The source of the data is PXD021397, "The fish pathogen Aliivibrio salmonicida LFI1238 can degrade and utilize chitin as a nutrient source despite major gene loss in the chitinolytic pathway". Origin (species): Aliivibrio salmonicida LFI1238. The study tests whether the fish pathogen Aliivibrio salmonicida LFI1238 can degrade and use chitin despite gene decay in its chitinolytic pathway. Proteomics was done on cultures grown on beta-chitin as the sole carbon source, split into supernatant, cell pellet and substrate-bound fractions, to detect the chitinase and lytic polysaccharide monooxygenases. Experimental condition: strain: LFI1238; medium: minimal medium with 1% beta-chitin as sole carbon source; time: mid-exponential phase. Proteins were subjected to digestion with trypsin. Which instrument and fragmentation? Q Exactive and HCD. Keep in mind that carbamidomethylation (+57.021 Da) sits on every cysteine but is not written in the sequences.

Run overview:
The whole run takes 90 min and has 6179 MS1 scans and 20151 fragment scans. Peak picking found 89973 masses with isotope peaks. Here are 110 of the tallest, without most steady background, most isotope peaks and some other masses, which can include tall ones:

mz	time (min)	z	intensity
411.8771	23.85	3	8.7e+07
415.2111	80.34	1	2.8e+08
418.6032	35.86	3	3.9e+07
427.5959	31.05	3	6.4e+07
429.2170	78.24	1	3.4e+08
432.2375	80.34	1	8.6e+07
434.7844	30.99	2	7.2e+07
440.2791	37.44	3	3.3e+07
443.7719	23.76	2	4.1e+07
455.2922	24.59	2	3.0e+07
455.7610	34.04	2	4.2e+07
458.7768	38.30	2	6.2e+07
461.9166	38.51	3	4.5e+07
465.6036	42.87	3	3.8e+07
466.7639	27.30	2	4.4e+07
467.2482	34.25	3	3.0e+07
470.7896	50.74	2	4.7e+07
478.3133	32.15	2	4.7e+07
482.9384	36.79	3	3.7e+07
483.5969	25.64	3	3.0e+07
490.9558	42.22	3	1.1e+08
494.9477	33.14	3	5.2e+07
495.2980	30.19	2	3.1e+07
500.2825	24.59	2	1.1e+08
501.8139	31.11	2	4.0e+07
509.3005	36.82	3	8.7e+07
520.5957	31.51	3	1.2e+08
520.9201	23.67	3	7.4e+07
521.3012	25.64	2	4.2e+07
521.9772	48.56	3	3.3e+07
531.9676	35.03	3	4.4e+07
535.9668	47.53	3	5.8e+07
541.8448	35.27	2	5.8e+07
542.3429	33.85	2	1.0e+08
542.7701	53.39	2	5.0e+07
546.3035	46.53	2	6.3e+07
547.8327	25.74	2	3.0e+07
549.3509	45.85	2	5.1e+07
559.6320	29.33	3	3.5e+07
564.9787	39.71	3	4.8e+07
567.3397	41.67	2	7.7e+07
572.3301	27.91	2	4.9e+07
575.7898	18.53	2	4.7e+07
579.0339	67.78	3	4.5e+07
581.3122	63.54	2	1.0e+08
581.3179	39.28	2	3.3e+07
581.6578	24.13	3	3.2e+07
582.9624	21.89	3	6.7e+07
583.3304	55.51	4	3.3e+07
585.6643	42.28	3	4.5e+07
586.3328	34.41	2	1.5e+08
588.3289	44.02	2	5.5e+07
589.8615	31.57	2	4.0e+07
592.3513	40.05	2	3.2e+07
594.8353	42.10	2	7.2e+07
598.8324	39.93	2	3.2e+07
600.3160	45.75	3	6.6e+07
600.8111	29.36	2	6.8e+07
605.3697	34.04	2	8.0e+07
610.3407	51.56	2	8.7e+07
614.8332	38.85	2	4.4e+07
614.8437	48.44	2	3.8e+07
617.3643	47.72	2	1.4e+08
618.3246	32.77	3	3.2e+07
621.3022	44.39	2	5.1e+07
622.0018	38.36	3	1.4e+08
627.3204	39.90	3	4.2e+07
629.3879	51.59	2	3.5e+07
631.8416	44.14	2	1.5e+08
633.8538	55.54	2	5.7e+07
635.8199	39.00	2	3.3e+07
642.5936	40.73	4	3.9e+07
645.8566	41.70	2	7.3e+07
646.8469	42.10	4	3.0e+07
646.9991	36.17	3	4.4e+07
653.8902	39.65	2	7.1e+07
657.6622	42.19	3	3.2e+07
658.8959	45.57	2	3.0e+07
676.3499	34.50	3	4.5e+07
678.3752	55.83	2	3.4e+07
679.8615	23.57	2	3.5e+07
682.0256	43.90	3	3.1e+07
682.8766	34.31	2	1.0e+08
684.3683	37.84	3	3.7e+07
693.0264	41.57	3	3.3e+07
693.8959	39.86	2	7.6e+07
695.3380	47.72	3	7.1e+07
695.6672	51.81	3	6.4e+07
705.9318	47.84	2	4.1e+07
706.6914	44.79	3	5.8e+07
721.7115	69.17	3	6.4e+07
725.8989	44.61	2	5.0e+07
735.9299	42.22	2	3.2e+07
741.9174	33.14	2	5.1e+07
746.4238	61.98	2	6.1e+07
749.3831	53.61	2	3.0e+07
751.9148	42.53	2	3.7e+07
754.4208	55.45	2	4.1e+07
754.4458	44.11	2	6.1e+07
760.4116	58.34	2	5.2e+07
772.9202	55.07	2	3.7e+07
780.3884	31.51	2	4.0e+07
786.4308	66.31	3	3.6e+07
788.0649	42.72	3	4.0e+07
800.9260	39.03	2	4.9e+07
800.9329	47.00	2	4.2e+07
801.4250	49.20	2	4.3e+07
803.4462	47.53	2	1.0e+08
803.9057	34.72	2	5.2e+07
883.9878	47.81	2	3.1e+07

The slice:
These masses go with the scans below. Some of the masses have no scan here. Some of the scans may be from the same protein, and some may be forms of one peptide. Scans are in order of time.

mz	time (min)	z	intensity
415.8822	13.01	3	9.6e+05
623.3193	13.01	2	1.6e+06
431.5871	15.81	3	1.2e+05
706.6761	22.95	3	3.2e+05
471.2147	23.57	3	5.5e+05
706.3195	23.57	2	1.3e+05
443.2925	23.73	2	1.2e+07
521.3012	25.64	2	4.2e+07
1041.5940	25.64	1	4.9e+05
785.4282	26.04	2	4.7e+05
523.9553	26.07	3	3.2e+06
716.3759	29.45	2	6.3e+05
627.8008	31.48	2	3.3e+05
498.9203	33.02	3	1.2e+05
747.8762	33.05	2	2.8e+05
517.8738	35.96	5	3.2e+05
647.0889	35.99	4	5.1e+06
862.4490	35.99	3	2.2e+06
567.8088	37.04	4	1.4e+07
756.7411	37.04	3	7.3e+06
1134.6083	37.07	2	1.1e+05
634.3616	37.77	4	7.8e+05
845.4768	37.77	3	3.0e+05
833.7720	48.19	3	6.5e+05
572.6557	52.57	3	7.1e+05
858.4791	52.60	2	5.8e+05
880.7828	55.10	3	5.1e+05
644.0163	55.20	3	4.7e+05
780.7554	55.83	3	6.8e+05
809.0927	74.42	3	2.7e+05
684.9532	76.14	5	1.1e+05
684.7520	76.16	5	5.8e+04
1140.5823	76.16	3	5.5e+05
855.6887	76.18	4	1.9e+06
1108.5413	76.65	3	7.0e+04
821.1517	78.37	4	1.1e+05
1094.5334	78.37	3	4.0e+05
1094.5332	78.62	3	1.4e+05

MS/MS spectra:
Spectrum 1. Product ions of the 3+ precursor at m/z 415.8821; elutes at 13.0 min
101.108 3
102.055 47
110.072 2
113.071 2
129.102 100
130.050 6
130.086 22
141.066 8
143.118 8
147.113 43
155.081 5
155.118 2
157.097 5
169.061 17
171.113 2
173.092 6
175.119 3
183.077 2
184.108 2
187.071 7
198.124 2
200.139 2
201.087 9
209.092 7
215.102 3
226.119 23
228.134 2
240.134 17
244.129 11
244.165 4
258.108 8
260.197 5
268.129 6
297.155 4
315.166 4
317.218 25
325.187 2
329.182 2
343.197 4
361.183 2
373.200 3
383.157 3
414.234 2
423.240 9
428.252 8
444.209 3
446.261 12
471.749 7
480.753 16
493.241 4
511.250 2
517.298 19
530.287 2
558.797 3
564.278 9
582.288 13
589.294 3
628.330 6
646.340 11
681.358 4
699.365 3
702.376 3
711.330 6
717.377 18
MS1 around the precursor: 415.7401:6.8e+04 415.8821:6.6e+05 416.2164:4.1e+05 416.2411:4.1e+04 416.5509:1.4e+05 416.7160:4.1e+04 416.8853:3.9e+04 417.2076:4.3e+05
Top candidate: EGVDKAEAEGLK, 99%
Protein: Large ribosomal subunit protein bL12 (rplL, B6ENR4)
Assignments: y1 147.11 | y2 260.20 | y3 317.22 | y4 446.26 | y5 517.30 | y6 646.34 | y7 717.38 | y8^2 423.24 | y9^2 480.75 | y10^2 530.29 | y11^2 558.80 | b2 187.07 | y1-H2O 129.10 | y1-NH3 130.09 | y4-H2O 428.25 | y6-H2O 628.33 | y7-H2O 699.37 | y8-H2O^2 414.23 | y9-H2O^2 471.75 | b2-H2O 169.06 | b3-H2O 268.13 | b4-H2O 383.16 | b5-H2O 511.25 | b6-H2O 582.29 | b7-H2O 711.33 | a1 102.06 | int. GL-CO 143.12 | int. GV 157.10 | int. GL 171.11 | int. AE-CO 173.09 | int. AE-H2O 183.08 | int. KA 200.14 | int. AE 201.09 | int. VD 215.10 | int. DK 244.13 | int. AEG 258.11 | int. DKA 315.17 | int. KAE 329.18 | int. VDK 343.20 | int. DKAE 444.21 | immonium K 101.11

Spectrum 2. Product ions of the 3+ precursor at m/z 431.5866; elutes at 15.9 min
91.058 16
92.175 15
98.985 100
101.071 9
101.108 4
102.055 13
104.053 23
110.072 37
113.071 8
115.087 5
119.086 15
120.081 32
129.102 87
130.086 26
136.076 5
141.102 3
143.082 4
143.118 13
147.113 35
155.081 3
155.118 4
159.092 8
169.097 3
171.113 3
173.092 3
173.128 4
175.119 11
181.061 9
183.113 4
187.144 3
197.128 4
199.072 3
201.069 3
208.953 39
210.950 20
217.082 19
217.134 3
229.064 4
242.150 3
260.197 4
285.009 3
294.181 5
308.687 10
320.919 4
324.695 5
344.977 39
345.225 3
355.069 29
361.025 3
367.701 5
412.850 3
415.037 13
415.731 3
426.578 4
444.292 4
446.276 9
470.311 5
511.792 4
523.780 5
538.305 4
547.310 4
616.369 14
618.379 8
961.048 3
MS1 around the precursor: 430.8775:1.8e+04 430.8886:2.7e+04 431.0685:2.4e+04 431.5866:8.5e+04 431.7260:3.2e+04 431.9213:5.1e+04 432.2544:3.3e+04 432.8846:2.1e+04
Top candidate: KAAPTQHLWIK, 99%
Protein: Acyl-CoA thioesterase 2 (tesB, B6EH71)
Assignments: y1 147.11 | y2 260.20 | y3 446.28 | y8^2 511.79 | y9^2 547.31 | b7^2 367.70 | y1-H2O 129.10 | y1-NH3 130.09 | y9-H2O^2 538.31 | b2-NH3 183.11 | b8-NH3^2 415.73 | a1 101.11 | immonium Q 101.07 | immonium H 110.07 | immonium W 159.09

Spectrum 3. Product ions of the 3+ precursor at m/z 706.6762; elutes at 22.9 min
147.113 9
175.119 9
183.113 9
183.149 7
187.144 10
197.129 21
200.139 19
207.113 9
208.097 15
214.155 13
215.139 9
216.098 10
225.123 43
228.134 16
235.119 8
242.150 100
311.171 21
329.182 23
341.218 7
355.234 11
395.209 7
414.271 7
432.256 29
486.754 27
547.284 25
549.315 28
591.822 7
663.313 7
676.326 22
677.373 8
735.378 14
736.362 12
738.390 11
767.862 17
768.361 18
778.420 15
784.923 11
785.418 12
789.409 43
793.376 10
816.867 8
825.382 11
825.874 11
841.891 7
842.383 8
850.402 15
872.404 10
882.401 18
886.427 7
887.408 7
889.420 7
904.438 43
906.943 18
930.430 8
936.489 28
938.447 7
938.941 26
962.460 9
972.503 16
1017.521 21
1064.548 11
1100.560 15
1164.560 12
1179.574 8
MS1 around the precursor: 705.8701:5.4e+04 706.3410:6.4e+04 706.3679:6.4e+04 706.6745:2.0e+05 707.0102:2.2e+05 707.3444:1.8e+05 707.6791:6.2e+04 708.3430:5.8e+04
Top candidate: unidentified

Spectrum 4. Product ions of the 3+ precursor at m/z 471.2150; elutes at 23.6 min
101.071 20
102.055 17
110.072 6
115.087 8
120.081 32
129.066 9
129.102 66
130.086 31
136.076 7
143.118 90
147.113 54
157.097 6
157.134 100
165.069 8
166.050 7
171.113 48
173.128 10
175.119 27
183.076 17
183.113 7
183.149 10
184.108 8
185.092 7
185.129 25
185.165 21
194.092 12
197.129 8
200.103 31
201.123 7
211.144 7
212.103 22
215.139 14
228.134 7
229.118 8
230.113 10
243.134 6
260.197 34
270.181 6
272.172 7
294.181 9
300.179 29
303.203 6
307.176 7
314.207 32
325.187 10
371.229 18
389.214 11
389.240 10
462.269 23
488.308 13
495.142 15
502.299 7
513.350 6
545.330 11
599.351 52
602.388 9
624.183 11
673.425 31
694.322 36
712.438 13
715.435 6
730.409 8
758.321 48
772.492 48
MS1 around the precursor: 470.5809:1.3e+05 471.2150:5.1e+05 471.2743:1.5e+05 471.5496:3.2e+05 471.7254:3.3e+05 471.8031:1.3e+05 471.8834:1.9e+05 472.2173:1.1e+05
Top candidate: AQLEEAGATVEIK and an iron(III) ion in place of three protons (+52.911 Da), position not fixed by the fragments, 90%
Protein: Large ribosomal subunit protein bL12 (rplL, B6ENR4)
Assignments: y1 147.11 | y2 260.20 | y3 389.24 | y4 488.31 | b2 200.10 | b4 495.14 | b5 624.18 | y1-H2O 129.10 | y1-NH3 130.09 | y3-H2O 371.23 | b2-NH3 183.08 | immonium Q 101.07 | immonium E 102.06

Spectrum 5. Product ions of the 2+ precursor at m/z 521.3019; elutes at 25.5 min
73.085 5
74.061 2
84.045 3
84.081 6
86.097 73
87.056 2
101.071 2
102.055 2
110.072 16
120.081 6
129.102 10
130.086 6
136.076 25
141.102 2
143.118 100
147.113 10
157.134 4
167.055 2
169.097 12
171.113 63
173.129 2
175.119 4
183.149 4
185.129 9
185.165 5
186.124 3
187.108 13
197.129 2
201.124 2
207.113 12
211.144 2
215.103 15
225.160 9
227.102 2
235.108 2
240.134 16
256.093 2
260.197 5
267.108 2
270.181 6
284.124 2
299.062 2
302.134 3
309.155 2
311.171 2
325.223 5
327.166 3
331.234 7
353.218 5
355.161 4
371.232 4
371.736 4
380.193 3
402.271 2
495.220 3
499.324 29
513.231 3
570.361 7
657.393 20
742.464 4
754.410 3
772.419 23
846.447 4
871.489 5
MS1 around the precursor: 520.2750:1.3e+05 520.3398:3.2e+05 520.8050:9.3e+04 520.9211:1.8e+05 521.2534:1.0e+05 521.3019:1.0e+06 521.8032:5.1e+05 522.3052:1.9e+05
Top candidate: GLVDSAPAALK, 99%
Protein: Large ribosomal subunit protein bL12 (rplL, B6ENR4)
Assignments: y1 147.11 | y2 260.20 | y3 331.23 | y4 402.27 | y5 499.32 | y6 570.36 | y7 657.39 | y8 772.42 | y9 871.49 | b2 171.11 | b3 270.18 | y1-H2O 129.10 | y1-NH3 130.09 | y8-H2O 754.41 | a2 143.12 | int. AP-CO 141.10 | int. AL-CO 157.13 | int. AP 169.10 | int. AL 185.13 | int. VD-CO 187.11 | int. VD 215.10 | int. APA 240.13 | int. VDS-H2O 284.12 | int. VDS 302.13 | int. APAA 311.17 | int. SAPA 327.17 | int. PAAL 353.22 | immonium K-NH3 84.08 | immonium L/I 86.10

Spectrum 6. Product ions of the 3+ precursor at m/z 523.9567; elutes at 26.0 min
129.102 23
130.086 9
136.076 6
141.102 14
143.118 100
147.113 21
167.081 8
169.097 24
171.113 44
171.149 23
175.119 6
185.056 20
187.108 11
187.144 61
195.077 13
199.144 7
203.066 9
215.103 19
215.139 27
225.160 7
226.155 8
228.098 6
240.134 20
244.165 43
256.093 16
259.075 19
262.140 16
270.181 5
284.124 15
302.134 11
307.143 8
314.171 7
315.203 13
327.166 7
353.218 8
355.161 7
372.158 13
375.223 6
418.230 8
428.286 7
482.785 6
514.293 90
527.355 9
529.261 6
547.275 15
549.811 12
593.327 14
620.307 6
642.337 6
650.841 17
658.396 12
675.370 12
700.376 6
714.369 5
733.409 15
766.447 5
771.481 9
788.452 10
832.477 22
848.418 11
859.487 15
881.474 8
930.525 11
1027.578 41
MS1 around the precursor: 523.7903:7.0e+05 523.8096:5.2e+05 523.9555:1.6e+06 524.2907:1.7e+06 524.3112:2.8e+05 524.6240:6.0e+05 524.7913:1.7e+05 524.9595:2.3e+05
Relative to scan 5, the neutral mass is about 528.26 Da heavier. Recurring here: that scan's b2, b3 and y1. Shifted by that mass: that scan's y2 to 788.45 (y7 here), y3 to 859.49 (y8 here), y4 to 930.53 (y9 here), y5 to 1027.58 (y10 here).
Top candidate: GLVDSAPAALKEGVDK, 99%
Protein: Large ribosomal subunit protein bL12 (rplL, B6ENR4)
Assignments: y1 147.11 | y2 262.14 | y4 418.23 | y5 547.28 | y6 675.37 | y7 788.45 | y8 859.49 | y9 930.53 | y10 1027.58 | y10^2 514.29 | y11^2 549.81 | y12^2 593.33 | y13^2 650.84 | y14^2 700.38 | b2 171.11 | b3 270.18 | y1-H2O 129.10 | y1-NH3 130.09 | y5-H2O 529.26 | a2 143.12 | int. AP-CO 141.10 | int. AP 169.10 | int. DS-H2O 185.06 | int. VD-CO 187.11 | int. DS 203.07 | int. VD 215.10 | int. APA 240.13 | int. VDS-H2O 284.12 | int. VDS 302.13 | int. SAPA 327.17 | int. PAAL 353.22

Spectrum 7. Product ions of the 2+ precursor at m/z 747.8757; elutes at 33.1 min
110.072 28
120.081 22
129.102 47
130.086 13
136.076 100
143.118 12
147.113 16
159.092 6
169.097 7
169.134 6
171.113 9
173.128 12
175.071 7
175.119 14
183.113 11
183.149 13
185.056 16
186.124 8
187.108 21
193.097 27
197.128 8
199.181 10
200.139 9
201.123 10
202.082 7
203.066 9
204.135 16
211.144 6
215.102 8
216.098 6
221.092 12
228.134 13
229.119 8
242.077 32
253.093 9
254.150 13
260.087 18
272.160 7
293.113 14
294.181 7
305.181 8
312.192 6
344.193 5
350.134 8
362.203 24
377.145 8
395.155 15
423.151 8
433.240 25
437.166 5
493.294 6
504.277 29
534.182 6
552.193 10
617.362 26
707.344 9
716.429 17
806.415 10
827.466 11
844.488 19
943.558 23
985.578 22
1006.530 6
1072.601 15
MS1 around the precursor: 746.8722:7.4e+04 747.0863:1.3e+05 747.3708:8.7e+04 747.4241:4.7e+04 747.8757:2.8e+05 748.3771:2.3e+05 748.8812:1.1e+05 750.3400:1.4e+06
Top candidate: DSGYEVQVLAAGTGK, 99%
Protein: Extracellular tungstate binding protein (tupA, B6EKR3)
Assignments: y1 147.11 | y2 204.14 | y3 305.18 | y4 362.20 | y5 433.24 | y6 504.28 | y7 617.36 | y8 716.43 | y9 844.49 | y10 943.56 | y11 1072.60 | b2 203.07 | b3 260.09 | b4 423.15 | b5 552.19 | y1-H2O 129.10 | y1-NH3 130.09 | y2-H2O 186.12 | y2-NH3 187.11 | y4-H2O 344.19 | y9-NH3 827.47 | b2-H2O 185.06 | b3-H2O 242.08 | b5-H2O 534.18 | a2 175.07 | a4 395.16 | int. GY-CO 193.10 | int. VQ-CO 200.14 | int. EV-CO 201.12 | int. GTG 216.10 | int. GY 221.09 | int. VQ 228.13 | int. EV 229.12 | int. YE 293.11 | int. GYE 350.13 | int. SGYE 437.17 | immonium Y 136.08

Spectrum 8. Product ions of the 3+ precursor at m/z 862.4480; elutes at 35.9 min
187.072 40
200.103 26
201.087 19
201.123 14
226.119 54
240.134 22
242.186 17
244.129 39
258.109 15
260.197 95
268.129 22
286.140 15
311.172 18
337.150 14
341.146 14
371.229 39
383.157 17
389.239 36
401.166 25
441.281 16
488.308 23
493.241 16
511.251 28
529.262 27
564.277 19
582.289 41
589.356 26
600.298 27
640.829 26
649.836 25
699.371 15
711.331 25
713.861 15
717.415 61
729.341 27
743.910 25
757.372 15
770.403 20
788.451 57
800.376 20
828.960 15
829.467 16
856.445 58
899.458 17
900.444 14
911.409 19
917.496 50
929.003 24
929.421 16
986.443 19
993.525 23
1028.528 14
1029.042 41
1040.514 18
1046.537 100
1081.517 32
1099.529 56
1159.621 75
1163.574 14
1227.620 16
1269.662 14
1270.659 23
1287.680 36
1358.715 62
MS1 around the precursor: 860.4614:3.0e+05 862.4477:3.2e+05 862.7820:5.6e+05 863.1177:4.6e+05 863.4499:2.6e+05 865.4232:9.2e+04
Against scan 4, this peptide measures about 1173.70 Da heavier. Shared peaks include scan 4's y2, y3 and y4.
Top candidate: EGVDKAEAEGLKAQLEEAGATVEIK, 99%
Protein: Large ribosomal subunit protein bL12 (rplL, B6ENR4)
Assignments: y2 260.20 | y3 389.24 | y4 488.31 | y5 589.36 | y7 717.42 | y8 788.45 | y9 917.50 | y10 1046.54 | y11 1159.62 | y12 1287.68 | y13 1358.72 | y14^2 743.91 | y16^2 828.96 | y18^2 929.00 | y19^2 993.53 | y20^2 1029.04 | b2 187.07 | b3 286.14 | b4 401.17 | b5 529.26 | b6 600.30 | b7 729.34 | b8 800.38 | b9 929.42 | b10 986.44 | b11 1099.53 | b12 1227.62 | b13^2 649.84 | b14^2 713.86 | b15^2 770.40 | b23^2 1163.57 | y2-H2O 242.19 | y3-H2O 371.23 | y10-H2O 1028.53 | y12-H2O 1269.66 | y12-NH3 1270.66 | b3-H2O 268.13 | b4-H2O 383.16 | b5-H2O 511.25 | b6-H2O 582.29 | b7-H2O 711.33 | b9-H2O 911.41 | b11-H2O 1081.52 | b13-H2O^2 640.83 | b21-H2O^2 1040.51 | precursor-H2O^3 856.45 | int. AQ 200.10 | int. AE 201.09 | int. TV 201.12 | int. DK 244.13 | int. AEG 258.11 | int. LKAQ 441.28 | y16^2 13C 829.47

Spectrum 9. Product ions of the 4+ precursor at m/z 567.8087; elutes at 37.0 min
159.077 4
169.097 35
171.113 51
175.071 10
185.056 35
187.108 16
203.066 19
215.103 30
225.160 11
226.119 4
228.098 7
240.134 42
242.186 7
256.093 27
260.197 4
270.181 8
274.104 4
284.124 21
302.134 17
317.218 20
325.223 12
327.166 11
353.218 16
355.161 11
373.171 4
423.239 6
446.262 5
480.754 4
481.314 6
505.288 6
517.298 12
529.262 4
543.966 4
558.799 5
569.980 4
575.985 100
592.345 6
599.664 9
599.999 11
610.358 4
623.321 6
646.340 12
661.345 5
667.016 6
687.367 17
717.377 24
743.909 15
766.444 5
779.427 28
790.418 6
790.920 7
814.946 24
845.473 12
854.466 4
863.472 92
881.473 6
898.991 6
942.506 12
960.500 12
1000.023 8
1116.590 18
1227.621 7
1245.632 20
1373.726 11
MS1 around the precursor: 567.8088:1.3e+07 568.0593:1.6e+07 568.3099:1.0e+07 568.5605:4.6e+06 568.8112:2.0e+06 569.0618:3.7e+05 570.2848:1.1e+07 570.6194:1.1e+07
Compared with scan 6, this peptide measures about 698.36 Da heavier. Shared peaks include that scan's b2 and b3. Shifted by that mass: scan 6's y1 to 845.47 (y8 here), y2 to 960.50 (y9 here), y4 to 1116.59 (y11 here), y5 to 1245.63 (y12 here), y6 to 1373.73 (y13 here).
Top candidate: GLVDSAPAALKEGVDKAEAEGLK, 99%
Protein: Large ribosomal subunit protein bL12 (rplL, B6ENR4)
Assignments: y2 260.20 | y3 317.22 | y4 446.26 | y5 517.30 | y6 646.34 | y7 717.38 | y8 845.47 | y8^2 423.24 | y9 960.50 | y9^2 480.75 | y11 1116.59 | y11^2 558.80 | y12 1245.63 | y12^2 623.32 | y13 1373.73 | y13^2 687.37 | y14^2 743.91 | y15^2 779.43 | y16^2 814.95 | y17^2 863.47 | y17^3 575.99 | y18^2 898.99 | y18^3 599.66 | y19^2 942.51 | y20^2 1000.02 | y20^3 667.02 | b2 171.11 | b3 270.18 | y12-H2O 1227.62 | y17-H2O^2 854.47 | a3 242.19 | int. SA 159.08 | int. AP 169.10 | int. DS-CO 175.07 | int. DS-H2O 185.06 | int. VD-CO 187.11 | int. DS 203.07 | int. VD 215.10 | int. APA 240.13 | int. DSA-H2O 256.09 | int. DSA 274.10 | int. VDS-H2O 284.12 | int. VDS 302.13 | int. SAPA 327.17 | int. PAAL 353.22 | int. VDSA 373.17 | int. PAALK 481.31 | int. PAALKE 610.36 | y18^3 13C 600.00

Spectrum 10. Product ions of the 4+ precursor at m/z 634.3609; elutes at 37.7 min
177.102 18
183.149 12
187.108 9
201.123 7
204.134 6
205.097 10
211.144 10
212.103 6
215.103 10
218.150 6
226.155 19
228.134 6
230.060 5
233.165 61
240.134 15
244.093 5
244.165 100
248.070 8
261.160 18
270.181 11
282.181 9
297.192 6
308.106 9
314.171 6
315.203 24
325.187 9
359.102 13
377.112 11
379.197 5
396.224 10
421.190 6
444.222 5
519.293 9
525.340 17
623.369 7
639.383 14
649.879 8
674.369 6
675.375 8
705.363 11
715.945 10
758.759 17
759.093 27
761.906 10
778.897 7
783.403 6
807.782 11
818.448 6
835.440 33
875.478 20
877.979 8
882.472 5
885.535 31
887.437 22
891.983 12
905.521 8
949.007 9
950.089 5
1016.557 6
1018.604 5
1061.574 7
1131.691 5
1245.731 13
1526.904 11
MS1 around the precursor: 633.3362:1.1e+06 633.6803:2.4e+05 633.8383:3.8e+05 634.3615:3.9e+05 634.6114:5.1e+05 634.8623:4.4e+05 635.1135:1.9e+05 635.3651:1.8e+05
Top candidate: IFCSEKPIEVRPVNIINPLAPK, 99%
Protein: Acyl-CoA thioesterase 2 (tesB, B6EH71)
Assignments: y2 244.17 | y3 315.20 | y5 525.34 | y6 639.38 | y13^2 715.95 | y16^2 885.54 | y20^3 758.76 | y21^3 807.78 | b2 261.16 | b3 421.19 | b14^2 835.44 | b15^2 891.98 | y2-H2O 226.16 | y3-H2O 297.19 | a2 233.17 | int. PI-CO 183.15 | int. PI 211.14 | int. NP 212.10 | int. NI 228.13 | int. CS-H2O 230.06 | int. CS 248.07 | int. PLA 282.18 | int. FC 308.11 | int. INP 325.19 | int. CSE-H2O 359.10 | int. CSE 377.11 | int. NPLA 396.22 | y20^3 13C 759.09
Probable second peptide in the scan: DVVAVTYPGFAK (2+), giving b2 215.10 | y2 218.15 | b3 314.17 | y5 519.29 | y7 783.40 | y8 882.47

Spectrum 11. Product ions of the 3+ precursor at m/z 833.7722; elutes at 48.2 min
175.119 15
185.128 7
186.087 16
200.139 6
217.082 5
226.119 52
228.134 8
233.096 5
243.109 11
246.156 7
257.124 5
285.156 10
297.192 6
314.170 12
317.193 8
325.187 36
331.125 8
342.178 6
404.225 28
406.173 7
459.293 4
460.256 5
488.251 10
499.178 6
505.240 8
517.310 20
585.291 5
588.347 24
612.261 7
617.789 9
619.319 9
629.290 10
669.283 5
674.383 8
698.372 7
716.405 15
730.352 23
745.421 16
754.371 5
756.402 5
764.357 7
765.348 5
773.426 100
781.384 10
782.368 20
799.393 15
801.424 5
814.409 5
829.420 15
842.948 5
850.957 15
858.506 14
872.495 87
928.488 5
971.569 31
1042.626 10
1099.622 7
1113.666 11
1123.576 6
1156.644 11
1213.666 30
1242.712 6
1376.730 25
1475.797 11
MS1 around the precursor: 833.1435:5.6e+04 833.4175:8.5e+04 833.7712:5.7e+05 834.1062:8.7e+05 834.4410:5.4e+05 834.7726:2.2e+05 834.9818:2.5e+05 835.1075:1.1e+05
Top candidate: GQSENLGLPQVYGGQVVGQALSAAR, 99%
Protein: Acyl-CoA thioesterase 2 (tesB, B6EH71)
Assignments: y1 175.12 | y2 246.16 | y3 317.19 | y4 404.23 | y5 517.31 | y6 588.35 | y7 716.41 | y8 773.43 | y9 872.50 | y10 971.57 | y11 1099.62 | y12 1156.64 | y13 1213.67 | y14 1376.73 | y15 1475.80 | y17^2 850.96 | b2 186.09 | b6 629.29 | b8 799.39 | b11 1123.58 | y8-NH3 756.40 | b5-NH3 499.18 | b6-NH3 612.26 | b7-NH3 669.28 | b8-H2O 781.38 | b8-NH3 782.37 | int. AL 185.13 | int. NL-CO 200.14 | int. SE 217.08 | int. PQ 226.12 | int. NL 228.13 | int. GGQ 243.11 | int. GQA 257.12 | int. NLG 285.16 | int. PQV 325.19 | int. SEN 331.13 | int. GGQV 342.18 | int. YGGQ 406.17 | int. PQVY 488.25

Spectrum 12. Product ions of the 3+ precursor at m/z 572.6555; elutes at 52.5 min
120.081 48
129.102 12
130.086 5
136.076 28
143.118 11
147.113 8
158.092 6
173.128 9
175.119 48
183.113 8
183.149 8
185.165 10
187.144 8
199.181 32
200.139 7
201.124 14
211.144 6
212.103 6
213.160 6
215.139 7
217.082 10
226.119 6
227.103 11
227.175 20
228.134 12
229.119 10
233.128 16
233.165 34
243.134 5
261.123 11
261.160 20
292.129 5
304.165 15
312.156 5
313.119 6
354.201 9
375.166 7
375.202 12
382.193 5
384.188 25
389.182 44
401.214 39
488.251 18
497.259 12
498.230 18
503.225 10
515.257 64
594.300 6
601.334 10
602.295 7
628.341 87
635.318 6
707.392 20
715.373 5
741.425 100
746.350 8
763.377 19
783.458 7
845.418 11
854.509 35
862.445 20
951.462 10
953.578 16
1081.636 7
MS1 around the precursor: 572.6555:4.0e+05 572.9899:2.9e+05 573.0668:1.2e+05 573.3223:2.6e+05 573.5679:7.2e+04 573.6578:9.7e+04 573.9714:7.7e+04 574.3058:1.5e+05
Top candidate: LFNPYQVILINPER, 99%
Protein: Extracellular tungstate binding protein (tupA, B6EKR3)
Assignments: y1 175.12 | y3 401.21 | y4 515.26 | y5 628.34 | y6 741.43 | y7 854.51 | y8 953.58 | y9 1081.64 | b2 261.16 | b3 375.20 | b5 635.32 | b6 763.38 | b7 862.45 | y1-NH3 158.09 | y3-NH3 384.19 | y4-NH3 498.23 | b6-NH3 746.35 | b7-NH3 845.42 | a2 233.17 | int. VI-CO 185.17 | int. IL-CO 199.18 | int. QV-CO 200.14 | int. NP 212.10 | int. VI 213.16 | int. PE 227.10 | int. IL 227.18 | int. QV 228.13 | int. PY-CO 233.13 | int. PY 261.12 | int. YQ 292.13 | int. NPY 375.17 | int. PYQ 389.18 | int. PYQV 488.25 | int. NPYQ 503.23 | int. PYQVI 601.33 | immonium F 120.08 | immonium Y 136.08

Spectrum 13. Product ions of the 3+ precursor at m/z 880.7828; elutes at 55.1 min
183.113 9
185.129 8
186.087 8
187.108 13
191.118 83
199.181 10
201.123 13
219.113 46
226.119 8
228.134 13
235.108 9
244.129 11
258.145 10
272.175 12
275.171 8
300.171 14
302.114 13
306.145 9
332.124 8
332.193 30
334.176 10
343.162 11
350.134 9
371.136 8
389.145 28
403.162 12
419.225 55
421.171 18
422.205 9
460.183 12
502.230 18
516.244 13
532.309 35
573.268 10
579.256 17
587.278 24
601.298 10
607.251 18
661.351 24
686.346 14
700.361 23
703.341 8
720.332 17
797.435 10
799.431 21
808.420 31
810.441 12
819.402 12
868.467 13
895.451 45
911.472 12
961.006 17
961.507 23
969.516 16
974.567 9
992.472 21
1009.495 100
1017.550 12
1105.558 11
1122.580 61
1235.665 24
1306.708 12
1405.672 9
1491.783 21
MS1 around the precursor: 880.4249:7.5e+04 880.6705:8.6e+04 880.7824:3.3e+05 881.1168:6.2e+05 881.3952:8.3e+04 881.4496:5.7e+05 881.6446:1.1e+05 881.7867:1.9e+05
Top candidate: AFSDWLVSDKGQALINSFELSGQK, 99%
Protein: Extracellular tungstate binding protein (tupA, B6EKR3)
Assignments: y2 275.17 | y3 332.19 | y4 419.23 | y5 532.31 | y6 661.35 | y7 808.42 | y8 895.45 | y9 1009.50 | y10 1122.58 | y11 1235.67 | y12 1306.71 | y14 1491.78 | y15^2 810.44 | y17^2 911.47 | y18^2 961.01 | y19^2 1017.55 | b2 219.11 | b3 306.15 | b4 421.17 | b5 607.25 | b6 720.33 | b7 819.40 | b13 1405.67 | b13^2 703.34 | y2-NH3 258.15 | y9-NH3 992.47 | y10-NH3 1105.56 | b4-H2O 403.16 | a2 191.12 | a5 579.26 | int. LS-H2O 183.11 | int. AL 185.13 | int. GQ 186.09 | int. VS 187.11 | int. LS 201.12 | int. IN 228.13 | int. FS 235.11 | int. DK 244.13 | int. WL-CO 272.18 | int. WL 300.17 | int. DW 302.11 | int. FSD-H2O 332.12 | int. FSD 350.13 | int. SDW-H2O 371.14 | int. SDW 389.15 | int. SDWL 502.23 | y18^2 13C 961.51

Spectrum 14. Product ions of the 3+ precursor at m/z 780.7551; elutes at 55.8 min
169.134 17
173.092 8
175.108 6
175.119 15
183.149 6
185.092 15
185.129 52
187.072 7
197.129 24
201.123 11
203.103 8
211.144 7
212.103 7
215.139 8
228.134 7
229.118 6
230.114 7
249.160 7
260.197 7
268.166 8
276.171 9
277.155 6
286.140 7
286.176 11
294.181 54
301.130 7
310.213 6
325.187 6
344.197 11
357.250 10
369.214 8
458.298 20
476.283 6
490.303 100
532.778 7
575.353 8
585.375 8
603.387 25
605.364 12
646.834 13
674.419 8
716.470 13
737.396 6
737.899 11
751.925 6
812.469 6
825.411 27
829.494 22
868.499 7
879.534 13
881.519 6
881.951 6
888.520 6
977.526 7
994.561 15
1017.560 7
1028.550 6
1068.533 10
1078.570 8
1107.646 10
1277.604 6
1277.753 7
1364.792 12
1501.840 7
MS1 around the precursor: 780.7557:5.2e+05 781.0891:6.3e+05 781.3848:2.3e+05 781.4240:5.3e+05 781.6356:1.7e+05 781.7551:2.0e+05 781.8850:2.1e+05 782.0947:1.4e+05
Top candidate: LATTTSTYHSGLLDYILPVFK, 99%
Protein: Extracellular tungstate binding protein (tupA, B6EKR3)
Assignments: y2 294.18 | y3^2 197.13 | y4 490.30 | y5 603.39 | y6 716.47 | y7 879.53 | y8 994.56 | y9 1107.65 | y11 1277.75 | y12 1364.79 | y13 1501.84 | y17^2 977.53 | y19^2 1078.57 | b2 185.13 | b3 286.18 | y2-H2O 276.17 | y2-NH3 277.16 | b3-H2O 268.17 | b4-H2O 369.21 | int. AT 173.09 | int. TT-CO 175.11 | int. LP-CO 183.15 | int. TT-H2O 185.09 | int. LD-CO 201.12 | int. TT 203.10 | int. LP 211.14 | int. LD 229.12 | int. YH 301.13 | int. LPV 310.21 | int. PVF 344.20

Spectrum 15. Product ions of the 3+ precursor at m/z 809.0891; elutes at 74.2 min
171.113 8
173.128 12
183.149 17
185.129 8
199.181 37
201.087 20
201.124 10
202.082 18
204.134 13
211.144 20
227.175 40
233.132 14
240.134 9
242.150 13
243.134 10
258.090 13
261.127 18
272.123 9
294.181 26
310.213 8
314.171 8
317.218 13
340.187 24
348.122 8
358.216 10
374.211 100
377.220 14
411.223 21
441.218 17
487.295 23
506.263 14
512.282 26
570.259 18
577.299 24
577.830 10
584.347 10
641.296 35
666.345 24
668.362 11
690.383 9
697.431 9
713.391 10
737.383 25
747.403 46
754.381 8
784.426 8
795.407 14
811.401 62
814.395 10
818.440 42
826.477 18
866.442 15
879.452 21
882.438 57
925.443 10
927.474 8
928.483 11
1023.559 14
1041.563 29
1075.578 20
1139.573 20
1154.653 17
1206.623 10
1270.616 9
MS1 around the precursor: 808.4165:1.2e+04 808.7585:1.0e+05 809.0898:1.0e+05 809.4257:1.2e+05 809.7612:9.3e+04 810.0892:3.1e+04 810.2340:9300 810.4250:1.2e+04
Top candidate: unassigned
Several fragments fit a peptide of similar m/z: IIM(ox)LPLEASGLMGSIAGIAEM(ox)FK (3+), giving b2 227.18 | y2 294.18 | b3 374.21 | y3 441.22 | b4 487.30 | y4 570.26 | b5 584.35 | y5 641.30 | b6 697.43 | y6 754.38 | y7 811.40 | b7 826.48 | y8 882.44 | b10 1041.56 | y11 1139.57 | b11 1154.65 | y12 1270.62

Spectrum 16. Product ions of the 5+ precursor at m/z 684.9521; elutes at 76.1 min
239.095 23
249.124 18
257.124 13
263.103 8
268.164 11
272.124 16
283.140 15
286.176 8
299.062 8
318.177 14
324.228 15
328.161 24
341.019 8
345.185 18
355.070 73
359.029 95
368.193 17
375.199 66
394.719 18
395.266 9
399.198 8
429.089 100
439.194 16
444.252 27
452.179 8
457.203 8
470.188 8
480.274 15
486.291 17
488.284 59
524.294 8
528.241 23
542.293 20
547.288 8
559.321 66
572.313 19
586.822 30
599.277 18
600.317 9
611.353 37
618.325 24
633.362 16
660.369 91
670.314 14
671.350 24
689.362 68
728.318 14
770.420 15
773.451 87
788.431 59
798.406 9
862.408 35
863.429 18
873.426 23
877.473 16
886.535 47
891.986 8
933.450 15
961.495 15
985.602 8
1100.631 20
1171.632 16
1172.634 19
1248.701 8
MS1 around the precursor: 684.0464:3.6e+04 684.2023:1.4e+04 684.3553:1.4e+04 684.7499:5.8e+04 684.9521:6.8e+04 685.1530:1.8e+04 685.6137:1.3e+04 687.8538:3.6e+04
Top candidate: FGVTAAAAVVAGGAAAEAAEEQTEFDVILTAIGGNK isolated at M+1, 80% or FGVTAAAAVVAGGAAAEAAEEQ(deam)TEFDVILTAIGGNK, 5%
Deamidation and a 13C precursor both add about 1 Da.
Protein: Large ribosomal subunit protein bL12 (rplL, B6ENR4)
Assignments, assuming the first: y3 318.18 | y4 375.20 | y5 488.28 | y6 559.32 | y7 660.37 | y8 773.45 | y9 886.54 | y10 985.60 | y11 1100.63 | b6 547.29 | b7 618.33 | b8 689.36 | b9 788.43 | y6-NH3 542.29 | b7-H2O 600.32 | b8-H2O 671.35 | b9-H2O 770.42 | int. AGGA 257.12 | int. FD 263.10 | int. LTA-H2O 268.16 | int. AAE 272.12 | int. LTA 286.18

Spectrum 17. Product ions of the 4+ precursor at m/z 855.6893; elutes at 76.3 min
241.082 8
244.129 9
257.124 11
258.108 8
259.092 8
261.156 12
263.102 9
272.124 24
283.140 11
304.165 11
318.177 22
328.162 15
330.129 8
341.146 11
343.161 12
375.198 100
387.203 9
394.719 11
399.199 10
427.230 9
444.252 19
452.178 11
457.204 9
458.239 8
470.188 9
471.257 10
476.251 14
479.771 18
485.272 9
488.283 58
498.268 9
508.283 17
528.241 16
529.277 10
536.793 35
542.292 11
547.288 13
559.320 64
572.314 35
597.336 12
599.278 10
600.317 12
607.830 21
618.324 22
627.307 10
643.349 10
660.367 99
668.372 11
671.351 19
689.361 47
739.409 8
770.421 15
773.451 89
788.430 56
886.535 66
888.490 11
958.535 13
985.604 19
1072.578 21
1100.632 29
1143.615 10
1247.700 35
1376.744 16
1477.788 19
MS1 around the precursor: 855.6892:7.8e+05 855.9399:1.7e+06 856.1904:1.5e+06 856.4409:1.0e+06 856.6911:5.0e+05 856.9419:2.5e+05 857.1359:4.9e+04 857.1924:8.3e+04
Top candidate: FGVTAAAAVVAGGAAAEAAEEQTEFDVILTAIGGNK, 99%
Protein: Large ribosomal subunit protein bL12 (rplL, B6ENR4)
Assignments: y2 261.16 | y3 318.18 | y4 375.20 | y5 488.28 | y6 559.32 | y7 660.37 | y8 773.45 | y9 886.54 | y10 985.60 | y11 1100.63 | y12 1247.70 | y13 1376.74 | y14 1477.79 | b3 304.17 | b5 476.25 | b6 547.29 | b7 618.32 | b8 689.36 | b9 788.43 | b11 958.54 | b13 1072.58 | b14 1143.62 | y2-NH3 244.13 | y5-NH3 471.26 | y6-NH3 542.29 | b4-H2O 387.20 | b5-H2O 458.24 | b6-H2O 529.28 | b7-H2O 600.32 | b8-H2O 671.35 | b9-H2O 770.42 | int. EE-H2O 241.08 | int. AGGA 257.12 | int. EQ 258.11 | int. EE 259.09 | int. FD 263.10 | int. AAE 272.12 | int. AEE 330.13 | int. AAAE 343.16

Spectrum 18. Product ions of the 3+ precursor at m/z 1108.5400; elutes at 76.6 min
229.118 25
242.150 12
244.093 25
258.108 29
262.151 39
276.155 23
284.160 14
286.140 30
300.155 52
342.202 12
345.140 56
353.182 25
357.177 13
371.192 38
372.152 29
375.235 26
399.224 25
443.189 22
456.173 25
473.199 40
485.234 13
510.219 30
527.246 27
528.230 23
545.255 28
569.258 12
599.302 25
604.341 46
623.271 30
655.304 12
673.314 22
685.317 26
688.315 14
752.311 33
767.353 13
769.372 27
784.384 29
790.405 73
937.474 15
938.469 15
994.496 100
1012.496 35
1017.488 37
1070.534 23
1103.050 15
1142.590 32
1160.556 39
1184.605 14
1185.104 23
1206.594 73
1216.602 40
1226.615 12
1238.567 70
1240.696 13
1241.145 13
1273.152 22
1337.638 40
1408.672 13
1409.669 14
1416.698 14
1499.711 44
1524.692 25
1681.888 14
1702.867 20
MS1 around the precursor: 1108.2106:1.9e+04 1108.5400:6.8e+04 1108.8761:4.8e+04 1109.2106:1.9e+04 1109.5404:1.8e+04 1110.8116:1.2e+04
Top candidate: SITNEQILDAVAEM(ox)SVMQVVELIEAM(ox)EEK(ac), 55%
Protein: Large ribosomal subunit protein bL12 (rplL, B6ENR4), if the peptide is right
Assignments: b5 545.26 | b6 673.31 | b11 1184.61 | y2-H2O 300.16 | b3-H2O 284.16 | b5-H2O 527.25 | b5-NH3 528.23 | b6-H2O 655.30 | b7-NH3 769.37

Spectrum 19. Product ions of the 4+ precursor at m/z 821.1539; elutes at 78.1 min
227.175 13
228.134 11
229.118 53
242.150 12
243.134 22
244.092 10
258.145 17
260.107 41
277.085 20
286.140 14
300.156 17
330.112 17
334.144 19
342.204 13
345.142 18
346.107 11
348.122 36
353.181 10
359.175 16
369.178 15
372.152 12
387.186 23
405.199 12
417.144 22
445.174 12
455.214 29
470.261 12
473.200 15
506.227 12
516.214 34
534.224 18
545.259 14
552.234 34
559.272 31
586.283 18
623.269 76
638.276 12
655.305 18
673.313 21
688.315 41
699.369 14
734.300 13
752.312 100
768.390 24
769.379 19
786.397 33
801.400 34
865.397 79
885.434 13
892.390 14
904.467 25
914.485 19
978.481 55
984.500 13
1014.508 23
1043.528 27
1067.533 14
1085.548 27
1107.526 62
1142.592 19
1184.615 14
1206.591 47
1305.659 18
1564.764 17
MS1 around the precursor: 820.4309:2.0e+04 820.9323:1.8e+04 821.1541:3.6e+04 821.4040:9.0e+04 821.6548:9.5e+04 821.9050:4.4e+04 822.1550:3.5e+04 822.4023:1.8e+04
Top candidate: SITNEQILDAVAEM(ox)SVMQVVELIEAM(ox)EEK, 80% or SITNEQILDAVAEMSVM(ox)QVVELIEAM(ox)EEK, 20%
These differ only in where the modification sits.
Protein: Large ribosomal subunit protein bL12 (rplL, B6ENR4)
Assignments, assuming the first: y3 405.20 | y4 552.23 | y5 623.27 | y6 752.31 | y7 865.40 | y8 978.48 | y9 1107.53 | y10 1206.59 | y11 1305.66 | y13 1564.76 | b5 545.26 | b6 673.31 | b7 786.40 | b9 1014.51 | b10 1085.55 | b11 1184.62 | y2-H2O 258.15 | y3-H2O 387.19 | y4-H2O 534.22 | y5-CH4SO 559.27 | y6-CH4SO 688.32 | y6-H2O 734.30 | y7-CH4SO 801.40 | y8-CH4SO 914.49 | y9-CH4SO 1043.53 | y10-CH4SO 1142.59 | b6-H2O 655.31 | b7-H2O 768.39 | b7-NH3 769.38 | b10-H2O 1067.53 | int. IL 227.18 | int. QV 228.13 | int. LD 229.12 | int. QI 242.15 | int. EL 243.13 | int. NE 244.09 | int. MQ 260.11 | int. EM(ox) 277.09 | int. DAV 286.14 | int. LDA 300.16 | int. AEM(ox)-H2O 330.11 | int. M(ox)SV 334.14 | int. ILD 342.20 | int. TNE 345.14 | int. AEM(ox) 348.12 | int. VMQ 359.18 | int. NEQ 372.15 | int. QILD 470.26 | int. TNEQ 473.20

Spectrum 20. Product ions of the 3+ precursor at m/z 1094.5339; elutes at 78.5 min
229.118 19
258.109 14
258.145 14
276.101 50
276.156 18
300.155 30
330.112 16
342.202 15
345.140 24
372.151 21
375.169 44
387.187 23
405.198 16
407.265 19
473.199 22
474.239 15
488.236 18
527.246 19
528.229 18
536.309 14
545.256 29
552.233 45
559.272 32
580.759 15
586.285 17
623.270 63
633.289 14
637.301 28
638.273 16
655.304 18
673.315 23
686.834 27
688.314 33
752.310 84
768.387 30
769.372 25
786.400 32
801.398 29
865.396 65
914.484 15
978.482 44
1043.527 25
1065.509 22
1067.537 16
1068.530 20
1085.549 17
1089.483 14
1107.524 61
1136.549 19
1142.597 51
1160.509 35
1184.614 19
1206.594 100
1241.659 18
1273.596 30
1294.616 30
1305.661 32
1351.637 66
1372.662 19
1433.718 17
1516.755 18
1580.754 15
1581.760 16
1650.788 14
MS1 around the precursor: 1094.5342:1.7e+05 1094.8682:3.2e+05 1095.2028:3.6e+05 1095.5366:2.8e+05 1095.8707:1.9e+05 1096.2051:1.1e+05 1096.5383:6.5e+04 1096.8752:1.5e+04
Top candidate: SITNEQILDAVAEMSVM(ox)QVVELIEAM(ox)EEK, 95% or SITNEQILDAVAEM(ox)SVMQVVELIEAM(ox)EEK, 5%
These differ only in where the modification sits.
Protein: Large ribosomal subunit protein bL12 (rplL, B6ENR4)
Assignments, assuming the first: y2 276.16 | y3 405.20 | y4 552.23 | y5 623.27 | y6 752.31 | y7 865.40 | y8 978.48 | y9 1107.52 | y10 1206.59 | y11 1305.66 | y12 1433.72 | y13 1580.75 | b5 545.26 | b6 673.32 | b7 786.40 | b10 1085.55 | b11 1184.61 | y2-H2O 258.15 | y3-H2O 387.19 | y4-CH4SO 488.24 | y5-CH4SO 559.27 | y6-CH4SO 688.31 | y7-CH4SO 801.40 | y8-CH4SO 914.48 | y9-CH4SO 1043.53 | y10-CH4SO 1142.60 | y11-CH4SO 1241.66 | y13-CH4SO 1516.76 | b5-H2O 527.25 | b5-NH3 528.23 | b6-H2O 655.30 | b7-H2O 768.39 | b7-NH3 769.37 | b10-H2O 1067.54 | b10-NH3 1068.53 | int. LD 229.12 | int. EQ 258.11 | int. M(ox)Q 276.10 | int. LDA 300.16 | int. ILD 342.20 | int. TNE 345.14 | int. NEQ 372.15 | int. VM(ox)Q 375.17 | int. TNEQ 473.20 | int. VM(ox)QV 474.24 | y13 13C 1581.76

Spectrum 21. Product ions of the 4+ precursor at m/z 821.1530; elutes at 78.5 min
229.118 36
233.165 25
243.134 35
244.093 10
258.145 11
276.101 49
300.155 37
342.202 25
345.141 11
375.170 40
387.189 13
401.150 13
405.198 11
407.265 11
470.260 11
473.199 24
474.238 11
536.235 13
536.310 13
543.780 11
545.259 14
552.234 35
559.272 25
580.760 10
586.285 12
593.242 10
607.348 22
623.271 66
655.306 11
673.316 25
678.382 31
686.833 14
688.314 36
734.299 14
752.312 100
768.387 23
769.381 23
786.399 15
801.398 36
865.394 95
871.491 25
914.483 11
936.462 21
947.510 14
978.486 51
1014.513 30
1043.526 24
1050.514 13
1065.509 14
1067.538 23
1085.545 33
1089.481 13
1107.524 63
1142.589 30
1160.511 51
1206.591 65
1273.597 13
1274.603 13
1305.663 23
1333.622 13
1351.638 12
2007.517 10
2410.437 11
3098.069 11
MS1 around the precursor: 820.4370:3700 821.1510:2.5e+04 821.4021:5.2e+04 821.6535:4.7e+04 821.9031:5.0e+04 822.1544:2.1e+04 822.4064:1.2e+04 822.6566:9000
Same neutral mass as scan 20, at another charge and at about the same time. A modification may sit on another residue here, which would move the fragments between the two sites. Recurring here: scan 20's y4, y5, y6, y7, y8, y9, y10 and y11.
Top candidate: SITNEQILDAVAEM(ox)SVMQVVELIEAM(ox)EEK, 50% or SITNEQILDAVAEMSVM(ox)QVVELIEAM(ox)EEK, 45%
These differ only in where the modification sits.
Protein: Large ribosomal subunit protein bL12 (rplL, B6ENR4)
Assignments, assuming the first: y3 405.20 | y4 552.23 | y5 623.27 | y6 752.31 | y7 865.39 | y8 978.49 | y9 1107.52 | y10 1206.59 | y11 1305.66 | b5 545.26 | b6 673.32 | b7 786.40 | b9 1014.51 | b10 1085.55 | y2-H2O 258.15 | y3-H2O 387.19 | y5-CH4SO 559.27 | y6-CH4SO 688.31 | y6-H2O 734.30 | y7-CH4SO 801.40 | y8-CH4SO 914.48 | y9-CH4SO 1043.53 | y10-CH4SO 1142.59 | b6-H2O 655.31 | b7-H2O 768.39 | b7-NH3 769.38 | b10-H2O 1067.54 | int. LD 229.12 | int. EL 243.13 | int. NE 244.09 | int. LDA 300.16 | int. ILD 342.20 | int. TNE 345.14 | int. QILD 470.26 | int. TNEQ 473.20

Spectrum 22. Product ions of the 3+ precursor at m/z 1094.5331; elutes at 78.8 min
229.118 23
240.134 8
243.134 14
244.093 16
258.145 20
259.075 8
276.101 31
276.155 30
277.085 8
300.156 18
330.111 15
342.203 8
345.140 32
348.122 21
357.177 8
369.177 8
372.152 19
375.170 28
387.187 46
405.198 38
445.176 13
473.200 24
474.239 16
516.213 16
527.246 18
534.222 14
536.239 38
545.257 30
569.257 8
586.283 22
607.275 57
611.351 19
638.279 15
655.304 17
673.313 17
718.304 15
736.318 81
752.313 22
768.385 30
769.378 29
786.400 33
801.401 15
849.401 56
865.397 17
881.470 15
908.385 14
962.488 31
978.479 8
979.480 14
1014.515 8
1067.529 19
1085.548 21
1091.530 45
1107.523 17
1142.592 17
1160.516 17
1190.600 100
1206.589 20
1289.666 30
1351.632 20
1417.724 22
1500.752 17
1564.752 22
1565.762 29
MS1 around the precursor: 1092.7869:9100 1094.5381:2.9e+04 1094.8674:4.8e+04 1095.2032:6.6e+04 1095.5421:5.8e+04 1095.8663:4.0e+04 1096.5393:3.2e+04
Same precursor as scan 20 and at about the same time. A modification may sit on another residue here, which would move the fragments between the two sites. The peaks in common include scan 20's b5, b6, b7, b10, y2 and y3.
Top candidate: SITNEQILDAVAEM(ox)SVM(ox)QVVELIEAMEEK, 99%
Protein: Large ribosomal subunit protein bL12 (rplL, B6ENR4)
Assignments: y2 276.16 | y3 405.20 | y4 536.24 | y5 607.28 | y6 736.32 | y7 849.40 | y8 962.49 | y9 1091.53 | y10 1190.60 | y11 1289.67 | y12 1417.72 | y13 1564.75 | b5 545.26 | b6 673.31 | b7 786.40 | b9 1014.52 | b10 1085.55 | y2-H2O 258.15 | y3-H2O 387.19 | y6-H2O 718.30 | y13-CH4SO 1500.75 | b5-H2O 527.25 | b6-H2O 655.30 | b7-H2O 768.39 | b7-NH3 769.38 | b8-H2O 881.47 | b10-H2O 1067.53 | int. LD 229.12 | int. EL 243.13 | int. NE 244.09 | int. EM(ox)-H2O 259.08 | int. M(ox)Q 276.10 | int. EM(ox) 277.09 | int. LDA 300.16 | int. AEM(ox)-H2O 330.11 | int. ILD 342.20 | int. TNE 345.14 | int. AEM(ox) 348.12 | int. DAVA 357.18 | int. NEQ 372.15 | int. VM(ox)Q 375.17 | int. TNEQ 473.20 | int. VM(ox)QV 474.24 | y13 13C 1565.76

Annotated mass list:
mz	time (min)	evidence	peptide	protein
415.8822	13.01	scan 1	EGVDKAEAEGLK	rplL
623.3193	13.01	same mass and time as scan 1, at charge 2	EGVDKAEAEGLK	rplL
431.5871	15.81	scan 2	KAAPTQHLWIK	tesB
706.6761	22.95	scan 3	unknown	-
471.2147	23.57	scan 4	AQLEEAGATVEIK plus an iron(III) ion in place of three protons (+52.911 Da), site not determined	rplL
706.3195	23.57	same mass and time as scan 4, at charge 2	AQLEEAGATVEIK plus an iron(III) ion in place of three protons (+52.911 Da), site not determined	rplL
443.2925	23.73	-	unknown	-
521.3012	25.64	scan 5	GLVDSAPAALK	rplL
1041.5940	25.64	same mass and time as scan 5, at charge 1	GLVDSAPAALK	rplL
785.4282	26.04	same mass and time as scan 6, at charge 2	GLVDSAPAALKEGVDK	rplL
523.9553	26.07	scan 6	GLVDSAPAALKEGVDK	rplL
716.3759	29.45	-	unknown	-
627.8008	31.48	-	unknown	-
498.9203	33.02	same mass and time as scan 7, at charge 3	DSGYEVQVLAAGTGK	tupA
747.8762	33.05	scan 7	DSGYEVQVLAAGTGK	tupA
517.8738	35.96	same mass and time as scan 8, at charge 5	EGVDKAEAEGLKAQLEEAGATVEIK	rplL
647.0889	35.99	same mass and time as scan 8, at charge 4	EGVDKAEAEGLKAQLEEAGATVEIK	rplL
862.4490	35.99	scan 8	EGVDKAEAEGLKAQLEEAGATVEIK	rplL
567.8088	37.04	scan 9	GLVDSAPAALKEGVDKAEAEGLK	rplL
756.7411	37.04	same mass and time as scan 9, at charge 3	GLVDSAPAALKEGVDKAEAEGLK	rplL
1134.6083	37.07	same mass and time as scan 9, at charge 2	GLVDSAPAALKEGVDKAEAEGLK	rplL
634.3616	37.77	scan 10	IFCSEKPIEVRPVNIINPLAPK	tesB
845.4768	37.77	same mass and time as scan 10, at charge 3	IFCSEKPIEVRPVNIINPLAPK	tesB
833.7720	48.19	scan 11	GQSENLGLPQVYGGQVVGQALSAAR	tesB
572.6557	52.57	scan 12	LFNPYQVILINPER	tupA
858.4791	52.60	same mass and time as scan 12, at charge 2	LFNPYQVILINPER	tupA
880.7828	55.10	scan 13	AFSDWLVSDKGQALINSFELSGQK	tupA
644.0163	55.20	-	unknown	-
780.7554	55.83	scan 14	LATTTSTYHSGLLDYILPVFK	tupA
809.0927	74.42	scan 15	unknown	-
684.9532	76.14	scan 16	FGVTAAAAVVAGGAAAEAAEEQTEFDVILTAIGGNK isolated at M+1 (uncertain)	rplL
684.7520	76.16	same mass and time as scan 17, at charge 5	FGVTAAAAVVAGGAAAEAAEEQTEFDVILTAIGGNK	rplL
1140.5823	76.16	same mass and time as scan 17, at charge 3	FGVTAAAAVVAGGAAAEAAEEQTEFDVILTAIGGNK	rplL
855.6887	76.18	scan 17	FGVTAAAAVVAGGAAAEAAEEQTEFDVILTAIGGNK	rplL
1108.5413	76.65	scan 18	SITNEQILDAVAEM(ox)SVMQVVELIEAM(ox)EEK(ac) (uncertain)	rplL, if the peptide is right
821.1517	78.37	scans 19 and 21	SITNEQILDAVAEM(ox)SVMQVVELIEAM(ox)EEK (site uncertain)	rplL
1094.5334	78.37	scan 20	SITNEQILDAVAEMSVM(ox)QVVELIEAM(ox)EEK (site uncertain)	rplL
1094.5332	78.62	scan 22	SITNEQILDAVAEM(ox)SVM(ox)QVVELIEAMEEK	rplL

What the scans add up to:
- Scans 1, 4, 5, 6, 8, 9, 16, 17, 19, 20, 21 and 22: 8 peptides of Large ribosomal subunit protein bL12 (rplL, B6ENR4). These scans cover residues 2-66 and 86-121 of its 121 residues. Scan 18 may belong here too.
- Scans 2, 10 and 11: 3 peptides of Acyl-CoA thioesterase 2 (tesB, B6EH71). These scans cover residues 24-48 and 151-183 of its 287 residues.
- Scans 7, 12, 13 and 14: 4 peptides of Extracellular tungstate binding protein (tupA, B6EKR3). These scans cover residues 34-54, 56-70, 219-232 and 243-266 of its 273 residues.